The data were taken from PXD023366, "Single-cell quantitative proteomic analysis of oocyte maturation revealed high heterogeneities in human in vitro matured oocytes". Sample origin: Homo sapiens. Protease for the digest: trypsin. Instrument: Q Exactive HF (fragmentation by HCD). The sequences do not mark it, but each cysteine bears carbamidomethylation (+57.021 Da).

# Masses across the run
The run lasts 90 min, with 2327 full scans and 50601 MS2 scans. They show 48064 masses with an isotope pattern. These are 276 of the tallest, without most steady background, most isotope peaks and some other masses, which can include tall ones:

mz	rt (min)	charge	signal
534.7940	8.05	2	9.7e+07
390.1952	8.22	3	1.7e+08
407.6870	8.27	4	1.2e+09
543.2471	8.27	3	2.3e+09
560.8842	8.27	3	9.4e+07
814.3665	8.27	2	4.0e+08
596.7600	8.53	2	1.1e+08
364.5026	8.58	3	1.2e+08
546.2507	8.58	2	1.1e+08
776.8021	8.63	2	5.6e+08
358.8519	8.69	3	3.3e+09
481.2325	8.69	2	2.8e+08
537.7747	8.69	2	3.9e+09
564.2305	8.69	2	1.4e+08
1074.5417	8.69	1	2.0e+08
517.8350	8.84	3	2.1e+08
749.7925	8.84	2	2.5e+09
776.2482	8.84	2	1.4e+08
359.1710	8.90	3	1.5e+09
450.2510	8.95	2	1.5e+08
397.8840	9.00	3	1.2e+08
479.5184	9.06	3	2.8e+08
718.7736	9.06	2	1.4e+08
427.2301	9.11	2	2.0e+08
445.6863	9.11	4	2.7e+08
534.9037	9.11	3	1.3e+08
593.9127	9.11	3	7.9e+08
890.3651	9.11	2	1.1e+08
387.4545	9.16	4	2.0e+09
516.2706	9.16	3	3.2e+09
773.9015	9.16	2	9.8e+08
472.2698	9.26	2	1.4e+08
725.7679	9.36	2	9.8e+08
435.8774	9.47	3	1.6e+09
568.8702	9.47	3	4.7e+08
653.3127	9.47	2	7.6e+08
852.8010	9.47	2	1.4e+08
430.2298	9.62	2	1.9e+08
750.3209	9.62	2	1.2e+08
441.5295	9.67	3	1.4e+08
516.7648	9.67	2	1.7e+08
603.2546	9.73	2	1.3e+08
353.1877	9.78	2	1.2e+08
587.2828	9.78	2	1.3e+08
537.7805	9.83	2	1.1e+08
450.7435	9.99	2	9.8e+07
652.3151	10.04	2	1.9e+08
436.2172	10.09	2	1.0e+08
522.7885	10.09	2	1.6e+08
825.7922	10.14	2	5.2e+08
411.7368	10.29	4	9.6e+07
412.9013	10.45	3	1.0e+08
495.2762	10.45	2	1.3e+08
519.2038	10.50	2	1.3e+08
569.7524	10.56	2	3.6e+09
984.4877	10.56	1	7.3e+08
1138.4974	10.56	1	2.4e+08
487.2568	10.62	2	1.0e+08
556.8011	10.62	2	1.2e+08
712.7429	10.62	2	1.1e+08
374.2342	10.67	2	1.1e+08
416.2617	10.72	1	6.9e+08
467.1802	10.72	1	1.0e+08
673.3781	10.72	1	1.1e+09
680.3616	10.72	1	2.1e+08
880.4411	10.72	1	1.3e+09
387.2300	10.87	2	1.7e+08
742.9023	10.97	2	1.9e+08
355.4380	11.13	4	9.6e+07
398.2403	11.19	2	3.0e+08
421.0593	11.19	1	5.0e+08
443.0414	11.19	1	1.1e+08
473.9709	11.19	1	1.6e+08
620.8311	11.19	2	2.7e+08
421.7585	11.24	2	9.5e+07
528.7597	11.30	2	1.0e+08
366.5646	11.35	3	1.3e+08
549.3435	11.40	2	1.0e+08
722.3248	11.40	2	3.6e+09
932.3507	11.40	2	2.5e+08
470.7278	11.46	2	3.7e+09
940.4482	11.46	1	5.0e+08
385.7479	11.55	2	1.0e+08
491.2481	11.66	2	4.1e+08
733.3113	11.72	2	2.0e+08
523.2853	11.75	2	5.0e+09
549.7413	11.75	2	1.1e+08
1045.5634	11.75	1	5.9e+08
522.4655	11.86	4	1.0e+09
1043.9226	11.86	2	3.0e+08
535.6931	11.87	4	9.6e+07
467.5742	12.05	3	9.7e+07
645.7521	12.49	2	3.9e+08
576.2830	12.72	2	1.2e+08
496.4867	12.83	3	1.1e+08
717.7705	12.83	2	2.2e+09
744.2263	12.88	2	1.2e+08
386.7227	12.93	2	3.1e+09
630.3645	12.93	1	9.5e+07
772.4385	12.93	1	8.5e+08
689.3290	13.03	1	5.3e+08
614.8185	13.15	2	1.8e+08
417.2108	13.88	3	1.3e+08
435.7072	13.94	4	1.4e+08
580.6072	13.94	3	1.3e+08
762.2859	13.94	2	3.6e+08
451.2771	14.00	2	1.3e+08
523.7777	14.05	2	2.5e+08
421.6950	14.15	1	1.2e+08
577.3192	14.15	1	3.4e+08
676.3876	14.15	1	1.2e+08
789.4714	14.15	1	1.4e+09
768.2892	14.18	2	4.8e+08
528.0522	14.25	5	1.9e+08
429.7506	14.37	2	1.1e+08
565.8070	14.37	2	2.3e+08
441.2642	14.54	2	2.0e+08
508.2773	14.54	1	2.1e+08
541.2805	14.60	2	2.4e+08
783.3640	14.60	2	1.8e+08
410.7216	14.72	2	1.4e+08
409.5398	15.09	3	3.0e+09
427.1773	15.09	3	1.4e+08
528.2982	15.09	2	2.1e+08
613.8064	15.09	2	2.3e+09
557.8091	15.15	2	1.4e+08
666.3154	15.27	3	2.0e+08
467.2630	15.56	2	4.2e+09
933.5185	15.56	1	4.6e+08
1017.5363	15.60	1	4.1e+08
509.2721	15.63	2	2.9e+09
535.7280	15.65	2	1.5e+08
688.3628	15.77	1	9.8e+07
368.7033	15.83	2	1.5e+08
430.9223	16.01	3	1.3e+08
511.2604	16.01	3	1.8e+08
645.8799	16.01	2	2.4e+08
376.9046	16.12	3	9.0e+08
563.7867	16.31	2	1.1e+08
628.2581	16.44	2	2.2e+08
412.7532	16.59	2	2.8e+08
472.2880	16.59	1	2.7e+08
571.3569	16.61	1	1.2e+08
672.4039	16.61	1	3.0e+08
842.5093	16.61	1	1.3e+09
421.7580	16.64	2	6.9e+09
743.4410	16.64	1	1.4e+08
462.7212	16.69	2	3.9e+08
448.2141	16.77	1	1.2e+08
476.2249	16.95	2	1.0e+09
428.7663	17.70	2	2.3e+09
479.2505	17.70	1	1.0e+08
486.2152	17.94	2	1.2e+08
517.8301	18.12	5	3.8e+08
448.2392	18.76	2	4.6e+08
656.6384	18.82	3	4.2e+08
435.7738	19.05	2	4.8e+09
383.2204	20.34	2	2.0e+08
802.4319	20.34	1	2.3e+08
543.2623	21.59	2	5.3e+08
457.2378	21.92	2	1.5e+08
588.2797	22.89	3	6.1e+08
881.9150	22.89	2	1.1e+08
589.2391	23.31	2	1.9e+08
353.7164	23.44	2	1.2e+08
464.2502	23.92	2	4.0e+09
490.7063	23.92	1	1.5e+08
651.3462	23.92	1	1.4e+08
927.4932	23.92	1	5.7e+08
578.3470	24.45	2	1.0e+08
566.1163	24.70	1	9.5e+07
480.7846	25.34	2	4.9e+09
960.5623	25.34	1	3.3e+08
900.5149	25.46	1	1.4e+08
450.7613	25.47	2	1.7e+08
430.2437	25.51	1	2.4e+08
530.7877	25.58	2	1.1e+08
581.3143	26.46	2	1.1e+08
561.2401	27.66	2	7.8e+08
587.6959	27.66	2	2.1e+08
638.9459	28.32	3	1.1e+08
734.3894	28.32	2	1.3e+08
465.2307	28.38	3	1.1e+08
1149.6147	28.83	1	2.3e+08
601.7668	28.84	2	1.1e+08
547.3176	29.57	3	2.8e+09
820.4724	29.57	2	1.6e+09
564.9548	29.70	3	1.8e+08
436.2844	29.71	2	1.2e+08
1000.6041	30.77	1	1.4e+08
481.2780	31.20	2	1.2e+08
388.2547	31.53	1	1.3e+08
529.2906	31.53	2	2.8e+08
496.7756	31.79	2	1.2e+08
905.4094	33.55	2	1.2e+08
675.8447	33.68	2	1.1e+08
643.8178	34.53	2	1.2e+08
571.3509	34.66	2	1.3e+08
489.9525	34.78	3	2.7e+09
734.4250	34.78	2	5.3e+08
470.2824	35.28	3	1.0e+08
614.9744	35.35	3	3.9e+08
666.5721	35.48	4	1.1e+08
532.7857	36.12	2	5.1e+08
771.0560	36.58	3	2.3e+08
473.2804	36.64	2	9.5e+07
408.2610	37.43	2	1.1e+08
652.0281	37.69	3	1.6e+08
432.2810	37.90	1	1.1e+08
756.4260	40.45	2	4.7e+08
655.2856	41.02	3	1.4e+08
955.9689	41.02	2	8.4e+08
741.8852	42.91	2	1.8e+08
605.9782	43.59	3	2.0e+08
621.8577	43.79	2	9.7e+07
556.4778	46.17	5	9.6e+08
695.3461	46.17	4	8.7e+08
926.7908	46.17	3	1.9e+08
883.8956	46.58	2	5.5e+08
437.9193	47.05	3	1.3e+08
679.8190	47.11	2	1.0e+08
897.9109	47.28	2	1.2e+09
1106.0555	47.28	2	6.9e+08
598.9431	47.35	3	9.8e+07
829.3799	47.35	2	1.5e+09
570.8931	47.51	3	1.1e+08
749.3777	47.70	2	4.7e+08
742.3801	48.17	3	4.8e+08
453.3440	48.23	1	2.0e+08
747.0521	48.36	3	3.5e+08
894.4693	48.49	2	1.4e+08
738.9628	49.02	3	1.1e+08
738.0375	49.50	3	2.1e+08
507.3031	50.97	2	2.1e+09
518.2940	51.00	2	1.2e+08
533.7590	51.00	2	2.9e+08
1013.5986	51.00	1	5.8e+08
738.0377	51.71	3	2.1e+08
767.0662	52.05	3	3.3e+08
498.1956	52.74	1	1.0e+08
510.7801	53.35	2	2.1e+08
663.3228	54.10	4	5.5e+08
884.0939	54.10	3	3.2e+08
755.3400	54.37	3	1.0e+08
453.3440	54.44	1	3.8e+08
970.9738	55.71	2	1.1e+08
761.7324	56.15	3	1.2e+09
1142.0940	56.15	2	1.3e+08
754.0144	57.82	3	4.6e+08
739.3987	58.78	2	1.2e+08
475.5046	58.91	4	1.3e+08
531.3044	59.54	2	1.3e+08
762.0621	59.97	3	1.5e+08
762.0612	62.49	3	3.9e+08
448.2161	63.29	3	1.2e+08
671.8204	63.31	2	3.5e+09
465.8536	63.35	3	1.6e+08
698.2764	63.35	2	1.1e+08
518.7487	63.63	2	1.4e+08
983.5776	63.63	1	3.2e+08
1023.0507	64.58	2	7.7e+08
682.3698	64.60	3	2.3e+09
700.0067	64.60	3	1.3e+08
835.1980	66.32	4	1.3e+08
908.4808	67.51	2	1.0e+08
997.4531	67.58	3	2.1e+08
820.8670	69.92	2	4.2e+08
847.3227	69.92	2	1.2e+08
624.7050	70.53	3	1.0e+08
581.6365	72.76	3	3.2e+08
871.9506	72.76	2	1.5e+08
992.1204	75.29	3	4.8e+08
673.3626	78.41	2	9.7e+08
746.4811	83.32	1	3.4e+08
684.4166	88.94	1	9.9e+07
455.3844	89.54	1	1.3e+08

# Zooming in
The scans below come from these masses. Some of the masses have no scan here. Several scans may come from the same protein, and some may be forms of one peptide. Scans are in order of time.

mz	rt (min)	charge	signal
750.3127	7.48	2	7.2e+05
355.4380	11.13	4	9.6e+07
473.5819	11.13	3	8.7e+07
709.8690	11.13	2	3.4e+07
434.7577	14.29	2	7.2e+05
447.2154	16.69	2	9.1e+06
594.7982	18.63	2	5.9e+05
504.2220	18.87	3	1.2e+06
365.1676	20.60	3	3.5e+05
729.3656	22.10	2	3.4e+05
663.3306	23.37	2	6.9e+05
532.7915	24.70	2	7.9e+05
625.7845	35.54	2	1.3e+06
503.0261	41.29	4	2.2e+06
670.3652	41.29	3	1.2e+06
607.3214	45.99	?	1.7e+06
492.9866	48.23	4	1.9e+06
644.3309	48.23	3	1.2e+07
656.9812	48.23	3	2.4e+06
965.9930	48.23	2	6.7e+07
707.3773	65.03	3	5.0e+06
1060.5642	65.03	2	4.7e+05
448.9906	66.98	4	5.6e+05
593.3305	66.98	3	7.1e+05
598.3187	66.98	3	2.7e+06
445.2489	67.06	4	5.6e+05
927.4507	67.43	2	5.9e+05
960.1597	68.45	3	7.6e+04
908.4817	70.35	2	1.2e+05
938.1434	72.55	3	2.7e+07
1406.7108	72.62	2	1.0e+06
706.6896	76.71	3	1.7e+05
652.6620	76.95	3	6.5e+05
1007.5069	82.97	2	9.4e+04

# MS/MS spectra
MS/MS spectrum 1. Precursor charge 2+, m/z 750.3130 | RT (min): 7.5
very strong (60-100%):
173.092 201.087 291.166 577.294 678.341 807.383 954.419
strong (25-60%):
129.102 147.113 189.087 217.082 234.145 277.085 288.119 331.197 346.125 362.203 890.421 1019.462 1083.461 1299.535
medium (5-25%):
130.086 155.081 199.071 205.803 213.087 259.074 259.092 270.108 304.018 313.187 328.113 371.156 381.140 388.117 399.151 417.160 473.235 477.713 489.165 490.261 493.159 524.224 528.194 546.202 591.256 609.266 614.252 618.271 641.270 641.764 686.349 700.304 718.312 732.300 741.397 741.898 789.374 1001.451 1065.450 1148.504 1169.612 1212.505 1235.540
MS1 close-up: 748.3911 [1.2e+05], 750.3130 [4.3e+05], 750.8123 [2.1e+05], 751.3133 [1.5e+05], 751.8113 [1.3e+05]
Putative IDs:
- AESEEM(+15.99)ETSQAGSK, 0.99
Peak assignments: {"b2": 201.087, "y7": 678.341, "y8": 807.383, "a2": 173.092, "y6": 577.294, "y3": 291.166, "y9": 954.419, "ES internal": 217.082, "y4": 362.203, "y10": 1083.461, "y9-CH4SO": 890.421, "y10-CH4SO": 1019.462, "ESE internal": 346.125, "b3": 288.119, "y1-H2O": 129.102, "TS internal": 189.087, "y2": 234.145, "y1": 147.113, "EM(+15.99) internal": 277.085, "y12": 1299.535, "b3-H2O": 270.108, "y12-CH4SO": 1235.540, "y5": 490.261, "b4-H2O": 399.151, "y10-H2O": 1065.450, "ES-H2O internal": 199.071, "EM(+15.99)-H2O internal": 259.074, "y11": 1212.505, "ESE-H2O internal": 328.113, "y8-H2O": 789.374, "b4": 417.160, "y5-NH3": 473.235, "y1-NH3": 130.086, "prec-CH4SO^2": 718.312, "y11-CH4SO": 1148.504, "SEEM(+15.99) internal": 493.159, "b5-H2O": 528.194, "y12-NH3^2": 641.764, "y12-H2O^2": 641.270, "EE internal": 259.092, "b5": 546.202, "y9^2": 477.713}

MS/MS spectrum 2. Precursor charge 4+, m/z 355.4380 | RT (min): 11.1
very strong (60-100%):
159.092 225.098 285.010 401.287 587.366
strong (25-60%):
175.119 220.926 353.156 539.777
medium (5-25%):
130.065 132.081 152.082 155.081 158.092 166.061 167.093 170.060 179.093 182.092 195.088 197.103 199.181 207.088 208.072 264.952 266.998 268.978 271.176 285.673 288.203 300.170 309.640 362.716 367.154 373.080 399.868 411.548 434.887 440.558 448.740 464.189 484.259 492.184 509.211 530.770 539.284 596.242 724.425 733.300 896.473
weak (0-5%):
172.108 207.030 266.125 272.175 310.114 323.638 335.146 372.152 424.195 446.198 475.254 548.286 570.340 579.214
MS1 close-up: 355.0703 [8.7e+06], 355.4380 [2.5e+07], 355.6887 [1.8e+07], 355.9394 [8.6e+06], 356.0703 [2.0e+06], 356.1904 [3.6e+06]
Putative IDs:
- VSHQAGDHWLIR, 0.99
Peak assignments: {"SH internal": 225.098, "y4": 587.366, "y3": 401.287, "Imm-W": 159.092, "y9-NH3^2": 539.777, "y1": 175.119, "SHQ internal": 353.156, "y2": 288.203, "y9-H2O^2": 539.284, "SH-CO internal": 197.103, "y8^2": 484.259, "y11^3": 440.558, "y5^2": 362.716, "y5": 724.425, "y10^3": 411.548, "y7^2": 448.740, "y7": 896.473, "y2-NH3": 271.176, "y4-NH3^2": 285.673, "SH-H2O internal": 207.088, "y1-NH3": 158.092, "WL internal": 300.170, "WL-CO internal": 272.175, "y4-NH3": 570.340, "y9^2": 548.286, "QAGD internal": 372.152, "SHQ-H2O internal": 335.146, "SHQA internal": 424.195, "HQ internal": 266.125, "y8-H2O^2": 475.254, "GDH internal": 310.114}

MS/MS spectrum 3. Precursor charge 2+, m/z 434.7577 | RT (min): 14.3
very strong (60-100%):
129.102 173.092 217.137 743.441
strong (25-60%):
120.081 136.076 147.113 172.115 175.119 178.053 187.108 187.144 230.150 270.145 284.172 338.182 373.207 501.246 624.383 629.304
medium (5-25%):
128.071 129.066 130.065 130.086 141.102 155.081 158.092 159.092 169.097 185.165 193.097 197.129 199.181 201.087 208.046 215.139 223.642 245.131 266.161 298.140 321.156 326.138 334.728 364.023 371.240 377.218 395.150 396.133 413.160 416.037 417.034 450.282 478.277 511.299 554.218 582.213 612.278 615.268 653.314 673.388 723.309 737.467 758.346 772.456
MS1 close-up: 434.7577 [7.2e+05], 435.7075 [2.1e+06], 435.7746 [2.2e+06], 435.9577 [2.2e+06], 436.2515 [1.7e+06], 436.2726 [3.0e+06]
Putative IDs:
- MLLNLHK, 0.99
Peak assignments: {"y1-H2O": 129.102, "a2": 217.137, "y5": 624.383, "y1": 147.113, "y2": 284.172, "y1-NH3": 130.086, "b2": 245.131, "y6": 737.467, "y2-H2O": 266.161, "y4": 511.299}
Probable second peptide in the scan: TKFPAEQYYR, charge 3, m/z 434.89; its peaks: y1 175.119, b2 230.150, y2 338.182, b3 377.218, y3 501.246, y4 629.304, y5 758.346

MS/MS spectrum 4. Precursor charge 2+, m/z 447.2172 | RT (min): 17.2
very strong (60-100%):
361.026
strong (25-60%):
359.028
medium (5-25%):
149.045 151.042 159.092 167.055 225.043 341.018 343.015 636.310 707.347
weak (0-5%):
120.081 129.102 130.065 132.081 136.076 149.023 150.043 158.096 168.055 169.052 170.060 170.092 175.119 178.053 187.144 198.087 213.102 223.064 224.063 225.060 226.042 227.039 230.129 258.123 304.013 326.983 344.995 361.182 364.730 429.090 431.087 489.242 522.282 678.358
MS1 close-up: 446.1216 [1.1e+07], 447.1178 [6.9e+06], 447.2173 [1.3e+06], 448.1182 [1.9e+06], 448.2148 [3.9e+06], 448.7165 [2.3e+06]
Putative IDs:
- WAFQGER, 0.90
Peak assignments: {"y5": 636.310, "y6": 707.347, "Imm-W": 159.092, "y1": 175.119, "Imm-F": 120.081, "a2": 230.129, "y4": 489.242, "b2": 258.123, "y3": 361.182}

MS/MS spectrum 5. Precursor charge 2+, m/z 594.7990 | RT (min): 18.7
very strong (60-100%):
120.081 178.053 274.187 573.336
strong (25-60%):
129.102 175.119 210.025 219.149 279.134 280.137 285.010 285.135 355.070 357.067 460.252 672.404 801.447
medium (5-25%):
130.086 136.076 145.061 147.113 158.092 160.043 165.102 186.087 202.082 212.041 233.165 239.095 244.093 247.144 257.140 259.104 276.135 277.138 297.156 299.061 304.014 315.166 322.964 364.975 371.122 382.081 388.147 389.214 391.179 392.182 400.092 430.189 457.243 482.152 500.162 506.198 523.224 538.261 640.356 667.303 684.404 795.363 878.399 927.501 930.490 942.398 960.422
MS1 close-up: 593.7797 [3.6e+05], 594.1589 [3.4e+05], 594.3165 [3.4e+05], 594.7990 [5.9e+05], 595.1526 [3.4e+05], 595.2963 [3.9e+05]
Putative IDs:
- SGNEEVLADVR, 0.99
Peak assignments: {"y2": 274.187, "y5": 573.336, "y6": 672.404, "y7": 801.447, "y1": 175.119, "y4": 460.252, "y8": 930.490, "b5-NH3": 500.162, "b3": 259.104, "y3": 389.214, "b2": 145.061, "y1-NH3": 158.092, "b4-NH3": 371.122, "b4": 388.147}

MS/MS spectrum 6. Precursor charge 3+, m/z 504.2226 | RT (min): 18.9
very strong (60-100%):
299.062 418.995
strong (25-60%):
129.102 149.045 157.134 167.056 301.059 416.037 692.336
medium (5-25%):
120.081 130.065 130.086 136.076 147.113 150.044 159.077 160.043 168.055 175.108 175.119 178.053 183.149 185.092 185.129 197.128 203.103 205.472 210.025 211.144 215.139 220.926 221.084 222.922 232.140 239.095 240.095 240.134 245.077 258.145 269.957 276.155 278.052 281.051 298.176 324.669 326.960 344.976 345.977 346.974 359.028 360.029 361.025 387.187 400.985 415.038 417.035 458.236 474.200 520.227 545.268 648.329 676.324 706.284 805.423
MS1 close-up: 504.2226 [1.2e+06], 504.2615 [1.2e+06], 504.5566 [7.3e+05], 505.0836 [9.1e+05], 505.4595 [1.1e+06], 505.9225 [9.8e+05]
Putative IDs:
- ALQPLEEGEDEEK and an aluminium ion in place of three protons (+23.958 Da), position not fixed by the fragments, 0.90
Peak assignments: {"a2": 157.134, "y1-H2O": 129.102, "y1-NH3": 130.086, "y1": 147.113, "y4": 520.227, "y2-H2O": 258.145, "b6": 676.324, "b2": 185.129, "y2": 276.155, "y3^2": 203.103, "y3-H2O": 387.187, "y6": 706.284, "a6": 648.329}

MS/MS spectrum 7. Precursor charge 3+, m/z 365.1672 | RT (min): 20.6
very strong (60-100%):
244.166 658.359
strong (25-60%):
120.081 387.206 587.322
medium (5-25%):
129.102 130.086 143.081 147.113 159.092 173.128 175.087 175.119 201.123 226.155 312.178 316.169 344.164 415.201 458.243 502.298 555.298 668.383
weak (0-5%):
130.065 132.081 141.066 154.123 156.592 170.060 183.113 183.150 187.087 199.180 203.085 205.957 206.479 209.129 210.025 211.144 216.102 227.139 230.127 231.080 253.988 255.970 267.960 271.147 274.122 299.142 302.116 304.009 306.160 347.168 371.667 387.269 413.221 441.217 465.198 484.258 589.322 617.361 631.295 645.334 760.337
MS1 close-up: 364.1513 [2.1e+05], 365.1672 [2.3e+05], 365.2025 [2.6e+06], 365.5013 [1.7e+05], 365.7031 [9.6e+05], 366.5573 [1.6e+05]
Putative IDs:
- FWEGDFHR, 0.90
Peak assignments: {"Imm-F": 120.081, "y1": 175.119, "Imm-W": 159.092, "y2": 312.178, "y5": 631.295, "y6-H2O^2": 371.667, "y7-NH3^2": 465.198, "y6": 760.337, "y3^2": 230.127, "a2": 306.160, "y2^2": 156.592}

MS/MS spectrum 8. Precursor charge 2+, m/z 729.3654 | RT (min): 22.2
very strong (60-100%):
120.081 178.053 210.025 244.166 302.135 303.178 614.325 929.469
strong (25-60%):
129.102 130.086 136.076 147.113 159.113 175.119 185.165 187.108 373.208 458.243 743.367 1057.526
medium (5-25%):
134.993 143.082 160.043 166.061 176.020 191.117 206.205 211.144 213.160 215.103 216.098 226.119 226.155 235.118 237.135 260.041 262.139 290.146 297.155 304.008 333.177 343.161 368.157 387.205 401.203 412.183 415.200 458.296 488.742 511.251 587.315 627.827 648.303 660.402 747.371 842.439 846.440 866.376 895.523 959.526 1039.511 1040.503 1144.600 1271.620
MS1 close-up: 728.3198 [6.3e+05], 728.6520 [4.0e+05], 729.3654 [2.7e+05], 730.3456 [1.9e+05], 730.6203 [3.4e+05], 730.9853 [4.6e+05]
Putative IDs:
- SVDVQSVEPVDQR, 0.99
Peak assignments: {"y5": 614.325, "b3": 302.135, "y2": 303.178, "y8": 929.469, "b2": 187.108, "y6": 743.367, "a2": 159.113, "a4": 373.208, "y1": 175.119, "y9": 1057.526, "y7": 842.439, "y9-NH3": 1040.503, "b4": 401.203, "y11": 1271.620, "DVQ internal": 343.161, "y9-H2O": 1039.511, "b5-H2O": 511.251}

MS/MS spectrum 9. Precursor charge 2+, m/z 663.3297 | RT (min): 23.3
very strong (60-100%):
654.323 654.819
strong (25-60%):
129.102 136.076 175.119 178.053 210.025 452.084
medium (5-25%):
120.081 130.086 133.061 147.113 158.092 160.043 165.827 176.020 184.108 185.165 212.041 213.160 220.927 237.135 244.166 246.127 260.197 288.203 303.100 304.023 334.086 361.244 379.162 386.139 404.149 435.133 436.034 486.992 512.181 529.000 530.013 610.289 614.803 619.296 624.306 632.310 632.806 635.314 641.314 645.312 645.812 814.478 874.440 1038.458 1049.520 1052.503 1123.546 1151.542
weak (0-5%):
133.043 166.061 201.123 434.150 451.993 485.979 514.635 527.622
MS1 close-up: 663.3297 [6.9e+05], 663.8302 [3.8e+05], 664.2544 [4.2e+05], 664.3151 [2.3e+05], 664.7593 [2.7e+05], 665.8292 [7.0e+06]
Putative IDs: not identified

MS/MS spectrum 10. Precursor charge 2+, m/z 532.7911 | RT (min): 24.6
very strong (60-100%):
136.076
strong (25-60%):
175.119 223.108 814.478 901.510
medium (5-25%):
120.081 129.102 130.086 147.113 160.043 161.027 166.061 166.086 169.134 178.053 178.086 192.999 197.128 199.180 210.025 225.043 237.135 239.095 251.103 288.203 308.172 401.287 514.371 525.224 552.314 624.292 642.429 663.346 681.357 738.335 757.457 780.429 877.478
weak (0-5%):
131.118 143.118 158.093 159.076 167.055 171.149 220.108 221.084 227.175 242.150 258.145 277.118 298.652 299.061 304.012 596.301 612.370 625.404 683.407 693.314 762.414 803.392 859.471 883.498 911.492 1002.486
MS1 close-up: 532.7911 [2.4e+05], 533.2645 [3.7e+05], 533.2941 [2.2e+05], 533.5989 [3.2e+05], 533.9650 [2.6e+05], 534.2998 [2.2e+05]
Putative IDs:
- YSGDQILIR, 0.99
Peak assignments: {"Imm-Y": 136.076, "y7": 814.478, "y8": 901.510, "a2": 223.108, "y1": 175.119, "y5": 642.429, "y3": 401.287, "b2": 251.103, "y4": 514.371, "y2": 288.203, "y6": 757.457, "IL-CO internal": 199.180, "QI internal": 242.150, "y5-NH3": 625.404, "y1-NH3": 158.093, "y8-H2O": 883.498, "IL internal": 227.175}

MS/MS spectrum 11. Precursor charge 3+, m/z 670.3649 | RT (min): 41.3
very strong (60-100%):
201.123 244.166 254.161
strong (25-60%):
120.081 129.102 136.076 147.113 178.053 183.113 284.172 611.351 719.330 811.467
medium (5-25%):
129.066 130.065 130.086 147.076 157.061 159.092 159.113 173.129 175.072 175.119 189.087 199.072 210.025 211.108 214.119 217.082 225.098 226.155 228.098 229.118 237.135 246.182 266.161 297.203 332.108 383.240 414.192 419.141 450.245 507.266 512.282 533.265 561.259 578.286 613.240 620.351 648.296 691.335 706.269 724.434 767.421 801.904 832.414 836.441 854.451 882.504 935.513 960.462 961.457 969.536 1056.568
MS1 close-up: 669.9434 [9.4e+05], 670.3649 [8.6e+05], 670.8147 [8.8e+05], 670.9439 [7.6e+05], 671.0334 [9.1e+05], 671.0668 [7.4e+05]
Putative IDs:
- VNVHGIFSVSSASLVEVHK, 0.99
Peak assignments: {"y1": 147.113, "y1-H2O": 129.102, "Imm-F": 120.081, "y2": 284.172, "y7": 811.467, "y5": 611.351, "b8-H2O": 836.441, "b8": 854.451, "y1-NH3": 130.086, "y4": 512.282, "y10": 1056.568, "b6": 620.351, "y2-H2O": 266.161, "y9": 969.536, "y3": 383.240, "y6": 724.434, "y8": 882.504, "b9-H2O": 935.513, "b7": 767.421, "b2": 214.119, "b4": 450.245, "b5": 507.266}

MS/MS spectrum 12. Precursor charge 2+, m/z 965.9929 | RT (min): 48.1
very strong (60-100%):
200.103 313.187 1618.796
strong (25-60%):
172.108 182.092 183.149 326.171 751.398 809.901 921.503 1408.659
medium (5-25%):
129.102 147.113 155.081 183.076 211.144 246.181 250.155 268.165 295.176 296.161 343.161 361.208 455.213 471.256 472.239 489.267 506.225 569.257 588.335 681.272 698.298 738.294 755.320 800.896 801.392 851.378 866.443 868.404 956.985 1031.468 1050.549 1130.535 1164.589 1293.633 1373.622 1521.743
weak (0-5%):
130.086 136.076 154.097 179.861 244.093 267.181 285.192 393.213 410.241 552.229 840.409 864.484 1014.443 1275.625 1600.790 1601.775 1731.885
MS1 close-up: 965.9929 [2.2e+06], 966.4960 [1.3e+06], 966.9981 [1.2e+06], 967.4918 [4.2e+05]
Putative IDs:
- QAIPLDENEGIYVQDVK, 0.99
Peak assignments: {"b3": 313.187, "b2": 200.103, "y14": 1618.796, "y14^2": 809.901, "y6": 751.398, "y8": 921.503, "b2-H2O": 182.092, "a2": 172.108, "PLD internal": 326.171, "IP-CO internal": 183.149, "y12": 1408.659, "b3-NH3": 296.161, "b3-H2O": 295.176, "y2": 246.181, "y4": 489.267, "y10": 1164.589, "y5": 588.335, "y11": 1293.633, "PLDE internal": 455.213, "y3": 361.208, "IP internal": 211.144, "PLDENE internal": 698.298, "y1": 147.113, "y9": 1050.549, "b2-NH3": 183.076, "prec-H2O^2": 956.985, "y15^2": 866.443, "PLDEN internal": 569.257, "y13": 1521.743, "y14-NH3^2": 801.392, "y4-NH3": 472.239, "YVQD internal": 506.225, "VQD internal": 343.161, "y1-H2O": 129.102, "y14-H2O^2": 800.896, "y4-H2O": 471.256, "EN internal": 244.093, "y14-NH3": 1601.775, "y7": 864.484, "y1-NH3": 130.086, "a3": 285.192, "Imm-Y": 136.076, "y14-H2O": 1600.790, "b4-NH3": 393.213, "y11-H2O": 1275.625, "y15": 1731.885, "b4": 410.241}

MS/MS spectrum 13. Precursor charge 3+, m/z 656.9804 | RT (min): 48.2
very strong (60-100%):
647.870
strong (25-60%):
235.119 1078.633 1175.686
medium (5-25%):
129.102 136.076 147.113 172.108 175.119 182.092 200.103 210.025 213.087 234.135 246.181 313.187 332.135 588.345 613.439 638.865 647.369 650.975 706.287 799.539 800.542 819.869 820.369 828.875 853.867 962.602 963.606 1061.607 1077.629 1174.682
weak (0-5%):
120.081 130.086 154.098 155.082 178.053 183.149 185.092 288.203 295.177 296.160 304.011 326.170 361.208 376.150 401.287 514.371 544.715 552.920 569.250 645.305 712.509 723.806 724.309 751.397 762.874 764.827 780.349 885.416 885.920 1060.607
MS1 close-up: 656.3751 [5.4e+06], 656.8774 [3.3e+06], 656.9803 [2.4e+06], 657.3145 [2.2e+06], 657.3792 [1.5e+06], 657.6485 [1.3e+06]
Against scan 12, the neutral mass is about 37.95 Da heavier. The peaks in common include that scan's b2, b3, y1, y2, y3 and y6. Shifted by that mass, divided by the ion's charge: scan 12's y14^2 to 828.875, y15^2 to 885.416.
Putative IDs:
- QAIPLDENEGIYVQDVK, carrying a calcium ion in place of two protons (+37.947 Da) at an undetermined site, 0.90
Peak assignments: {"y14^2": 828.875, "y2": 246.181, "b2-H2O": 182.092, "b2": 200.103, "y1": 147.113, "y14-NH3^2": 820.369, "prec-H2O^3": 650.975, "y1-H2O": 129.102, "a2": 172.108, "y14-H2O^2": 819.869, "Imm-Y": 136.076, "b3": 313.187, "y1-NH3": 130.086, "y6": 751.397, "b3-H2O": 295.177, "y14^3": 552.920, "y15^2 isotope": 885.920, "y13^2": 780.349, "y12^2 isotope": 724.309, "y15^2": 885.416, "y3": 361.208, "y12^2": 723.806, "PLD internal": 326.170, "b3-NH3": 296.160}

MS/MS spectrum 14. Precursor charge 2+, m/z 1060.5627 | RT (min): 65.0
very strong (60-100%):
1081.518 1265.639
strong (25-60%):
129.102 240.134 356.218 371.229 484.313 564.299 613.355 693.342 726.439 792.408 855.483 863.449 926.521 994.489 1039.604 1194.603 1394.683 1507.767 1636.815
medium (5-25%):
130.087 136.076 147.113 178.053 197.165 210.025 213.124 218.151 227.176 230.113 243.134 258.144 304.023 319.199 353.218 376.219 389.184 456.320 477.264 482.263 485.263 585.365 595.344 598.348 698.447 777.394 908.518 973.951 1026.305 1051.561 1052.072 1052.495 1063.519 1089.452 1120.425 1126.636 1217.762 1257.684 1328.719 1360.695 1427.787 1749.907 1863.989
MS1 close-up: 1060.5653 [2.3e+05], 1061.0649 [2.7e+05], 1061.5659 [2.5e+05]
Putative IDs:
- KELLELEALSMAVESTGTAK, 0.99
Peak assignments: {"y11": 1081.518, "y13": 1265.639, "y14": 1394.683, "y12": 1194.603, "b6": 726.439, "y15": 1507.767, "y6": 564.299, "b5": 613.355, "y1-H2O": 129.102, "y10": 994.489, "b7": 855.483, "b9": 1039.604, "b3": 371.229, "y7": 693.342, "b8": 926.521, "y9": 863.449, "b4": 484.313, "y16": 1636.815, "ELL internal": 356.218, "y8": 792.408, "b2-H2O": 240.134, "b2": 258.144, "y4": 376.219, "y1": 147.113, "y5": 477.264, "y17": 1749.907, "b5-H2O": 595.344, "EL internal": 243.134, "GTA internal": 230.113, "b3-H2O": 353.218, "y2": 218.151, "prec-H2O^2": 1051.561, "b13": 1427.787, "a4": 456.320, "LL internal": 227.176, "SMAV internal": 389.184, "b12": 1328.719, "b10": 1126.636, "y3": 319.199, "a6": 698.447, "y11-H2O": 1063.519, "y1-NH3": 130.087, "ELLE internal": 485.263, "b8-H2O": 908.518, "b11": 1257.684, "a5": 585.365}

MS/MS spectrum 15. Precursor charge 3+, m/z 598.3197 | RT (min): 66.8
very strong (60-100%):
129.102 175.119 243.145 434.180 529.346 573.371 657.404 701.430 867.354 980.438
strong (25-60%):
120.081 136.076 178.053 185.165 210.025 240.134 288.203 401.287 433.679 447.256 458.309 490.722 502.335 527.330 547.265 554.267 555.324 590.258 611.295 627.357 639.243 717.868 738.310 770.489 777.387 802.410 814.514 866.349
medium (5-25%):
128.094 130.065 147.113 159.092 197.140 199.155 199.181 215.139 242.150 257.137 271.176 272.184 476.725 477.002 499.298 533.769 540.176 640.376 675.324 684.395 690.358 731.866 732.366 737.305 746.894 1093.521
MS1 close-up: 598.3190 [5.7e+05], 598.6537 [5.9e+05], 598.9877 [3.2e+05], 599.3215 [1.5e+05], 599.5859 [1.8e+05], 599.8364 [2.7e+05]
Putative IDs:
- KEVEVVEIIQATIIR with an iron(III) ion in place of three protons (+52.911 Da) (unlocalised), 0.90
Peak assignments: {"y6": 701.430, "y1": 175.119, "y5": 573.371, "y2": 288.203, "b7": 866.349, "y3": 401.287, "b7^2": 433.679, "b2-H2O": 240.134, "y7": 814.514, "y4": 502.335, "b6": 737.305, "y2-NH3": 271.176}

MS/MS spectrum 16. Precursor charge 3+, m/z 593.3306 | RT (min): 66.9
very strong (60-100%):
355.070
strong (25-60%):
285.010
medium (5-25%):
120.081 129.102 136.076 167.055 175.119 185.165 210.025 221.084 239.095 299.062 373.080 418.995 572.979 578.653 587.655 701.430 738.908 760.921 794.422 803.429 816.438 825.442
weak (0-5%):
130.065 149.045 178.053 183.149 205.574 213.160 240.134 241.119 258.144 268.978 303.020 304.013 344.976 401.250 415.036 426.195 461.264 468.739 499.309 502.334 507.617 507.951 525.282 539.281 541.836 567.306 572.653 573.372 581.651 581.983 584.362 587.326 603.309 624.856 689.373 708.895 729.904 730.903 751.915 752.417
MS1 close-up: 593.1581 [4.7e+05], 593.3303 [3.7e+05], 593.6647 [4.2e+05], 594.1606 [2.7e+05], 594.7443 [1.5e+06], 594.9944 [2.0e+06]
Relative to scan 15, the neutral mass is about 14.97 Da lighter. Shared peaks include scan 15's y1, y4, y5 and y6. Shifted by that mass, divided by the ion's charge: scan 15's b7^2 to 426.195.
Putative IDs:
- KEVEVVEIIQATIIR and a calcium ion in place of two protons (+37.947 Da), position not fixed by the fragments, 0.90
Peak assignments: {"prec-NH3^3": 587.655, "y1": 175.119, "y14^2": 825.442, "y13^2": 760.921, "y14-H2O^2": 816.438, "y6": 701.430, "b2-H2O": 240.134, "y5": 573.372, "y13-H2O^2 isotope": 752.417, "prec-H2O^3": 587.326, "b10^2": 603.309, "y13^3 isotope": 507.951, "y13^3": 507.617, "y13-H2O^2": 751.915, "y4": 502.334, "b2-NH3": 241.119, "b7^2": 426.195, "b9^2": 539.281, "b2": 258.144}

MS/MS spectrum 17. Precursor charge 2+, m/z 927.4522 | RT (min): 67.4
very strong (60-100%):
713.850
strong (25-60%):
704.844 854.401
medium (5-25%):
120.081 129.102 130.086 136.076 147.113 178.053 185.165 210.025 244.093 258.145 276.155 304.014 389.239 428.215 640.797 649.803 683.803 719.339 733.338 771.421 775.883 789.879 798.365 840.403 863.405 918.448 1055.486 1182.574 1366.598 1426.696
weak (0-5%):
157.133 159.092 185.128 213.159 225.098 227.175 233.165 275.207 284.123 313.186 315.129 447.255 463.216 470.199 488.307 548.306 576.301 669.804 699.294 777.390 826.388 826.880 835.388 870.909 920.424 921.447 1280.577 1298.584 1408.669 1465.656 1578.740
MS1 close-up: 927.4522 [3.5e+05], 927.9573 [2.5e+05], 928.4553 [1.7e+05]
Putative IDs: unknown

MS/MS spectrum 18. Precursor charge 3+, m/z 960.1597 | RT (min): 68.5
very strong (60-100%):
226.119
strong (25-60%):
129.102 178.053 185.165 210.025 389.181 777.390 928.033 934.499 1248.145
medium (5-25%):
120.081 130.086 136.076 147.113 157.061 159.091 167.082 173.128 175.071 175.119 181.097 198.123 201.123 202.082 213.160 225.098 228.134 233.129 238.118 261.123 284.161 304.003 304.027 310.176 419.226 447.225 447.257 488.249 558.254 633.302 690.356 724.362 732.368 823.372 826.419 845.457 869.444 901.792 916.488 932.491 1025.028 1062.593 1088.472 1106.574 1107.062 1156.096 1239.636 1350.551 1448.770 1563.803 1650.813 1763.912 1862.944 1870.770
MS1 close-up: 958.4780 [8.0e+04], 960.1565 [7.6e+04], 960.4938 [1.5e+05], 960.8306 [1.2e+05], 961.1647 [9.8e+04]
Putative IDs:
- GTPQPSVYWVLSDGTEVKPLQFTNSK, 0.99
Peak assignments: {"y22^2": 1248.145, "y8": 934.499, "y1-H2O": 129.102, "Imm-Y": 136.076, "PSVYWV internal": 732.368, "Imm-W": 159.091, "Imm-F": 120.081, "y9": 1062.593, "y22-NH3^2": 1239.636, "PSV internal": 284.161, "y16": 1763.912, "y18^2": 1025.028, "b3-H2O": 238.118, "y7^2": 419.226, "y13": 1448.770, "y1": 147.113, "y6": 724.362, "y19^2": 1106.574, "PSVYW internal": 633.302, "y1-NH3": 130.086, "y20^2": 1156.096, "PSVY internal": 447.225, "a3": 228.134, "y8-H2O": 916.488, "y14": 1563.803}

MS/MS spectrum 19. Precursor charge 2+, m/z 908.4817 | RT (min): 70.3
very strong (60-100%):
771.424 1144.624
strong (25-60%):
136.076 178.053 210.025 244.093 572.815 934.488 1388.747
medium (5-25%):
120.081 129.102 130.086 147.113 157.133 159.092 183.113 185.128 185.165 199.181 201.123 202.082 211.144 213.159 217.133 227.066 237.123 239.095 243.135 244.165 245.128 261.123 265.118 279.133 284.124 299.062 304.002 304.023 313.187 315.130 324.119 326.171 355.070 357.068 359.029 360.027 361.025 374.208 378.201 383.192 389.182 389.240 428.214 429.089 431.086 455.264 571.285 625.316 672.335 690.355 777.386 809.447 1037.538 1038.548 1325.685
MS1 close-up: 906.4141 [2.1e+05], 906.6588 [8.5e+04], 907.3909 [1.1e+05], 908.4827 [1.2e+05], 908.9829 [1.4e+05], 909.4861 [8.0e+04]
Putative IDs:
- LAQDPFPLYPGEVLEK, 0.99
Peak assignments: {"y7": 771.424, "y10": 1144.624, "y12": 1388.747, "y8": 934.488, "Imm-Y": 136.076, "y10^2": 572.815, "Imm-F": 120.081, "b4": 428.214, "y1-H2O": 129.102, "AQD internal": 315.130, "y1": 147.113, "b2": 185.128, "y1-NH3": 130.086, "PGE internal": 284.124, "PLY internal": 374.208, "PGEV internal": 383.192, "a2": 157.133, "b3": 313.187, "y3": 389.240, "b6": 672.335, "PGEVLE internal": 625.316, "PFPL internal": 455.264}

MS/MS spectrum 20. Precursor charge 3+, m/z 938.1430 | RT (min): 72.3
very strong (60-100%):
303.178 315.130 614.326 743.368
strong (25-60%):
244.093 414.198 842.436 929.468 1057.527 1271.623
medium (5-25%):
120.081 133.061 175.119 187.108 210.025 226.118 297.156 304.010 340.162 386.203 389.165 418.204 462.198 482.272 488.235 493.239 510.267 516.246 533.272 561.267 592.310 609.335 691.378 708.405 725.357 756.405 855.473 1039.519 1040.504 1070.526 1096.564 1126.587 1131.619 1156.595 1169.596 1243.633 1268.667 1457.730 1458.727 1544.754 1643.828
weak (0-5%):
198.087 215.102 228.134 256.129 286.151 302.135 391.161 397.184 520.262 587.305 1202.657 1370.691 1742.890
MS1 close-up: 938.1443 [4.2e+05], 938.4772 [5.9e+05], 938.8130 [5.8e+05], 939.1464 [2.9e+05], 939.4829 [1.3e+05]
Against scan 8, this peptide measures about 1354.69 Da heavier. Shared peaks include scan 8's y1, y2, y5, y6, y7, y8, y9 and y11.
Putative IDs:
- DQAVFPQNGLVVSSVDVQSVEPVDQR, 0.99
Peak assignments: {"b3": 315.130, "y5": 614.326, "y2": 303.178, "y6": 743.368, "y8": 929.468, "b4": 414.198, "b2": 244.093, "y9": 1057.527, "y7": 842.436, "y11": 1271.623, "b5": 561.267, "PQNGLV internal": 609.335, "a4": 386.203, "y9-NH3": 1040.504, "y14": 1544.754, "y10": 1156.595, "y1": 175.119, "y3": 418.204, "SSVD internal": 389.165, "PQNGL internal": 510.267, "b11": 1169.596, "PQ internal": 226.118, "PQN internal": 340.162, "b10": 1070.526, "y15": 1643.828, "y6-H2O": 725.357, "VS internal": 187.108, "Imm-F": 120.081, "b12": 1268.667, "a5": 533.272, "y21^2": 1126.587, "y13 isotope": 1458.727, "y13": 1457.730, "y9-H2O": 1039.519, "y16": 1742.890, "PQNG internal": 397.184, "SVD internal": 302.135, "y12": 1370.691, "y9-H2O^2": 520.262, "VQ internal": 228.134, "VD internal": 215.102, "y2-NH3": 286.151}

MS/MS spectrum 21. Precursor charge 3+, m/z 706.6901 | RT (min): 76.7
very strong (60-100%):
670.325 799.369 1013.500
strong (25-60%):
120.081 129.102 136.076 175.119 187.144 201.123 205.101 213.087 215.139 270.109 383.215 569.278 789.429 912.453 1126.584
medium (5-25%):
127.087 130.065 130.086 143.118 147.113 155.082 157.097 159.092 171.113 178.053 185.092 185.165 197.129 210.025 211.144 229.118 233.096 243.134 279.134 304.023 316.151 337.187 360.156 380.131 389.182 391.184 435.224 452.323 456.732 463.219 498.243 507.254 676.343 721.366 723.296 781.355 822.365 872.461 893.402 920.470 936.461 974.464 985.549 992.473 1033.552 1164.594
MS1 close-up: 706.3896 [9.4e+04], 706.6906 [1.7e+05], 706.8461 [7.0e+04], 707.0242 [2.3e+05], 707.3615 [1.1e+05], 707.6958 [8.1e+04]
Putative IDs:
- LGPDFFTDVITIETADHAR, 0.99
Peak assignments: {"y7": 799.369, "y9": 1013.500, "y6": 670.325, "y8": 912.453, "PD internal": 213.087, "y3": 383.215, "y10": 1126.584, "Imm-F": 120.081, "IT-CO internal": 187.144, "IT internal": 215.139, "GPD internal": 270.109, "y1": 175.119, "y5": 569.278, "PDFFTD internal": 723.296, "PD-CO internal": 185.092, "y7-H2O": 781.355, "PDF internal": 360.156, "GP internal": 155.082, "y4": 498.243, "TDV internal": 316.151, "y9^2": 507.254, "b8": 893.402, "IT-H2O internal": 197.129, "y7-H2O^2": 391.184, "FTDV internal": 463.219, "y13^2": 721.366, "a2": 143.118, "GP-CO internal": 127.087, "b9": 992.473, "y8^2": 456.732, "b2": 171.113, "IE internal": 243.134}

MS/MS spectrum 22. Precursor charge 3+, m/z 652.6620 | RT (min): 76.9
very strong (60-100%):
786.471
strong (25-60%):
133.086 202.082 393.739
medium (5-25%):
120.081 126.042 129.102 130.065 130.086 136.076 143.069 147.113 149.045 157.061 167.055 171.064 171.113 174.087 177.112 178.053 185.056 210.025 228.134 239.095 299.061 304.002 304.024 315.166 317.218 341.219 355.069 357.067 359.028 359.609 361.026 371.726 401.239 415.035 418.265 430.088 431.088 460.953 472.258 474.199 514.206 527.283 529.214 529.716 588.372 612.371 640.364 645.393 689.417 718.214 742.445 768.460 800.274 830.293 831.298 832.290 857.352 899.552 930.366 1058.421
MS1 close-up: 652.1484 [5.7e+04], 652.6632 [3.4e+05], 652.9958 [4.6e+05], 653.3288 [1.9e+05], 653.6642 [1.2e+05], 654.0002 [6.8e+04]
Putative IDs:
- SNLAYDIVQLPTGLTGIK and an iron(III) ion in place of three protons (+52.911 Da), position not fixed by the fragments, 0.90
Peak assignments: {"y8": 786.471, "b2": 202.082, "y8^2": 393.739, "y7": 689.417, "y6": 588.372, "y1": 147.113, "y1-H2O": 129.102, "y4": 418.265, "b3": 315.166, "y3": 317.218, "y9": 899.552, "y1-NH3": 130.086, "y4-NH3": 401.239, "Imm-Y": 136.076, "NL internal": 228.134, "y8-H2O": 768.460, "b2-NH3": 185.056, "GL internal": 171.113, "a2": 174.087, "PTGLTG internal": 527.283, "b7": 830.293, "IVQ internal": 341.219}

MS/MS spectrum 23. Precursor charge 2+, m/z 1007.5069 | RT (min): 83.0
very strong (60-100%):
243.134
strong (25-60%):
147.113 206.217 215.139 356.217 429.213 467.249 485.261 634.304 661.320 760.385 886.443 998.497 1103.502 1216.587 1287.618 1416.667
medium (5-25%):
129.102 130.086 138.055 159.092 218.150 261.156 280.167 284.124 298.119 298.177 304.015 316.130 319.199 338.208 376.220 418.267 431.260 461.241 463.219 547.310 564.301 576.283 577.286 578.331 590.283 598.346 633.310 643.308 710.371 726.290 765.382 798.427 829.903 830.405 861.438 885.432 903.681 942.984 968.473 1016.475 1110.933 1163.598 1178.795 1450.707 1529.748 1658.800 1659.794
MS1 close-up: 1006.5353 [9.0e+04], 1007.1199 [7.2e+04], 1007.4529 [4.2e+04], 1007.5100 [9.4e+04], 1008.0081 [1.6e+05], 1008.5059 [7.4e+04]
Relative to scan 14, the neutral mass is about 106.11 Da lighter. Recurring here: scan 14's y1, y2, y3, y4 and y6.
Putative IDs:
- ELLELEALSMAVESTGTAK and a sodium ion in place of a proton (+21.982 Da), position not fixed by the fragments, 0.90
Peak assignments: {"b2": 243.134, "y11": 1103.502, "prec-H2O^2": 998.497, "y13": 1287.618, "b4": 485.261, "y14": 1416.667, "a2": 215.139, "y12": 1216.587, "b3": 356.217, "y17^2": 886.443, "y1": 147.113, "b4-H2O": 467.249, "y1-H2O": 129.102, "y15": 1529.748, "b3-H2O": 338.208, "y2": 218.150, "b7": 798.427, "y16 isotope": 1659.794, "y6": 564.301, "y16^2 isotope": 830.405, "b5": 598.346, "y10": 1016.475, "y16": 1658.800, "y9": 885.432, "y1-NH3": 130.086, "y4": 376.220, "y16^2": 829.903, "y3": 319.199, "y18^2": 942.984, "b13": 1450.707, "y15^2": 765.382}

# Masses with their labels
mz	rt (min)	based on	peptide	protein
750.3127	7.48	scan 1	AESEEM(+15.99)ETSQAGSK	HSPA4
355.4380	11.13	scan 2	VSHQAGDHWLIR	MVP
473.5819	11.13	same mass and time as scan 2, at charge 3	VSHQAGDHWLIR	MVP
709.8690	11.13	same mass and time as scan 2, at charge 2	VSHQAGDHWLIR	MVP
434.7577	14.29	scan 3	MLLNLHK	PSMD14
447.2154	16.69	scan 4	WAFQGER	MVK
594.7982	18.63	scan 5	SGNEEVLADVR	NADSYN1
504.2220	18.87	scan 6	ALQPLEEGEDEEK plus an aluminium ion in place of three protons (+23.958 Da), site not determined	MVP
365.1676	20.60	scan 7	FWEGDFHR	CARS1
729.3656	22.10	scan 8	SVDVQSVEPVDQR	MVP
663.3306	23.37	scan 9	unknown	-
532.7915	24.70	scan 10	YSGDQILIR	SEC63
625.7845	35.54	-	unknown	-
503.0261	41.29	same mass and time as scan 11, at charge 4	VNVHGIFSVSSASLVEVHK	HSPA4
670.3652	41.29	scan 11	VNVHGIFSVSSASLVEVHK	HSPA4
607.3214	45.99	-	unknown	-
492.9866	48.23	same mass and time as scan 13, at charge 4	QAIPLDENEGIYVQDVK, carrying a calcium ion in place of two protons (+37.947 Da) at an undetermined site	MVP
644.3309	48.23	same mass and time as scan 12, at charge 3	QAIPLDENEGIYVQDVK	MVP
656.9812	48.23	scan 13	QAIPLDENEGIYVQDVK with a calcium ion in place of two protons (+37.947 Da); the site is not settled	MVP
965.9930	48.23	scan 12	QAIPLDENEGIYVQDVK	MVP
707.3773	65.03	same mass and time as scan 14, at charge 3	KELLELEALSMAVESTGTAK	MVP
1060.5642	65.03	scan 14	KELLELEALSMAVESTGTAK	MVP
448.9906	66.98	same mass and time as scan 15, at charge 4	KEVEVVEIIQATIIR, carrying an iron(III) ion in place of three protons (+52.911 Da) at an undetermined site	MVP
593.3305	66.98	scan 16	KEVEVVEIIQATIIR and a calcium ion in place of two protons (+37.947 Da), position not fixed by the fragments	MVP
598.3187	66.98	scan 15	KEVEVVEIIQATIIR, carrying an iron(III) ion in place of three protons (+52.911 Da) at an undetermined site	MVP
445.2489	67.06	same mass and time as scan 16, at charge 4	KEVEVVEIIQATIIR with a calcium ion in place of two protons (+37.947 Da); the site is not settled	MVP
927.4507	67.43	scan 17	unknown	-
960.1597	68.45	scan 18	GTPQPSVYWVLSDGTEVKPLQFTNSK	IGSF10
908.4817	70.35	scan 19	LAQDPFPLYPGEVLEK	MVP
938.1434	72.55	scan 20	DQAVFPQNGLVVSSVDVQSVEPVDQR	MVP
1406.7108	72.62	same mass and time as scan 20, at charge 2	DQAVFPQNGLVVSSVDVQSVEPVDQR	MVP
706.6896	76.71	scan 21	LGPDFFTDVITIETADHAR	MVP
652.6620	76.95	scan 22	SNLAYDIVQLPTGLTGIK and an iron(III) ion in place of three protons (+52.911 Da), position not fixed by the fragments	HSPA4
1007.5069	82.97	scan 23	ELLELEALSMAVESTGTAK and a sodium ion in place of a proton (+21.982 Da), position not fixed by the fragments	MVP

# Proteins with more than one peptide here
- Scans 1, 11 and 22: 3 peptides of Heat shock 70 kDa protein 4 (HSPA4, P34932). These scans cover residues 85-102, 484-502 and 544-557 of its 840 residues.
- Scans 2, 6, 8, 12, 13, 14, 15, 16, 19, 20, 21 and 23: 10 peptides of Major vault protein (MVP, Q14764). These scans cover residues 92-107, 155-169, 336-360, 378-394, 518-536, 624-649 and 704-723 of its 893 residues.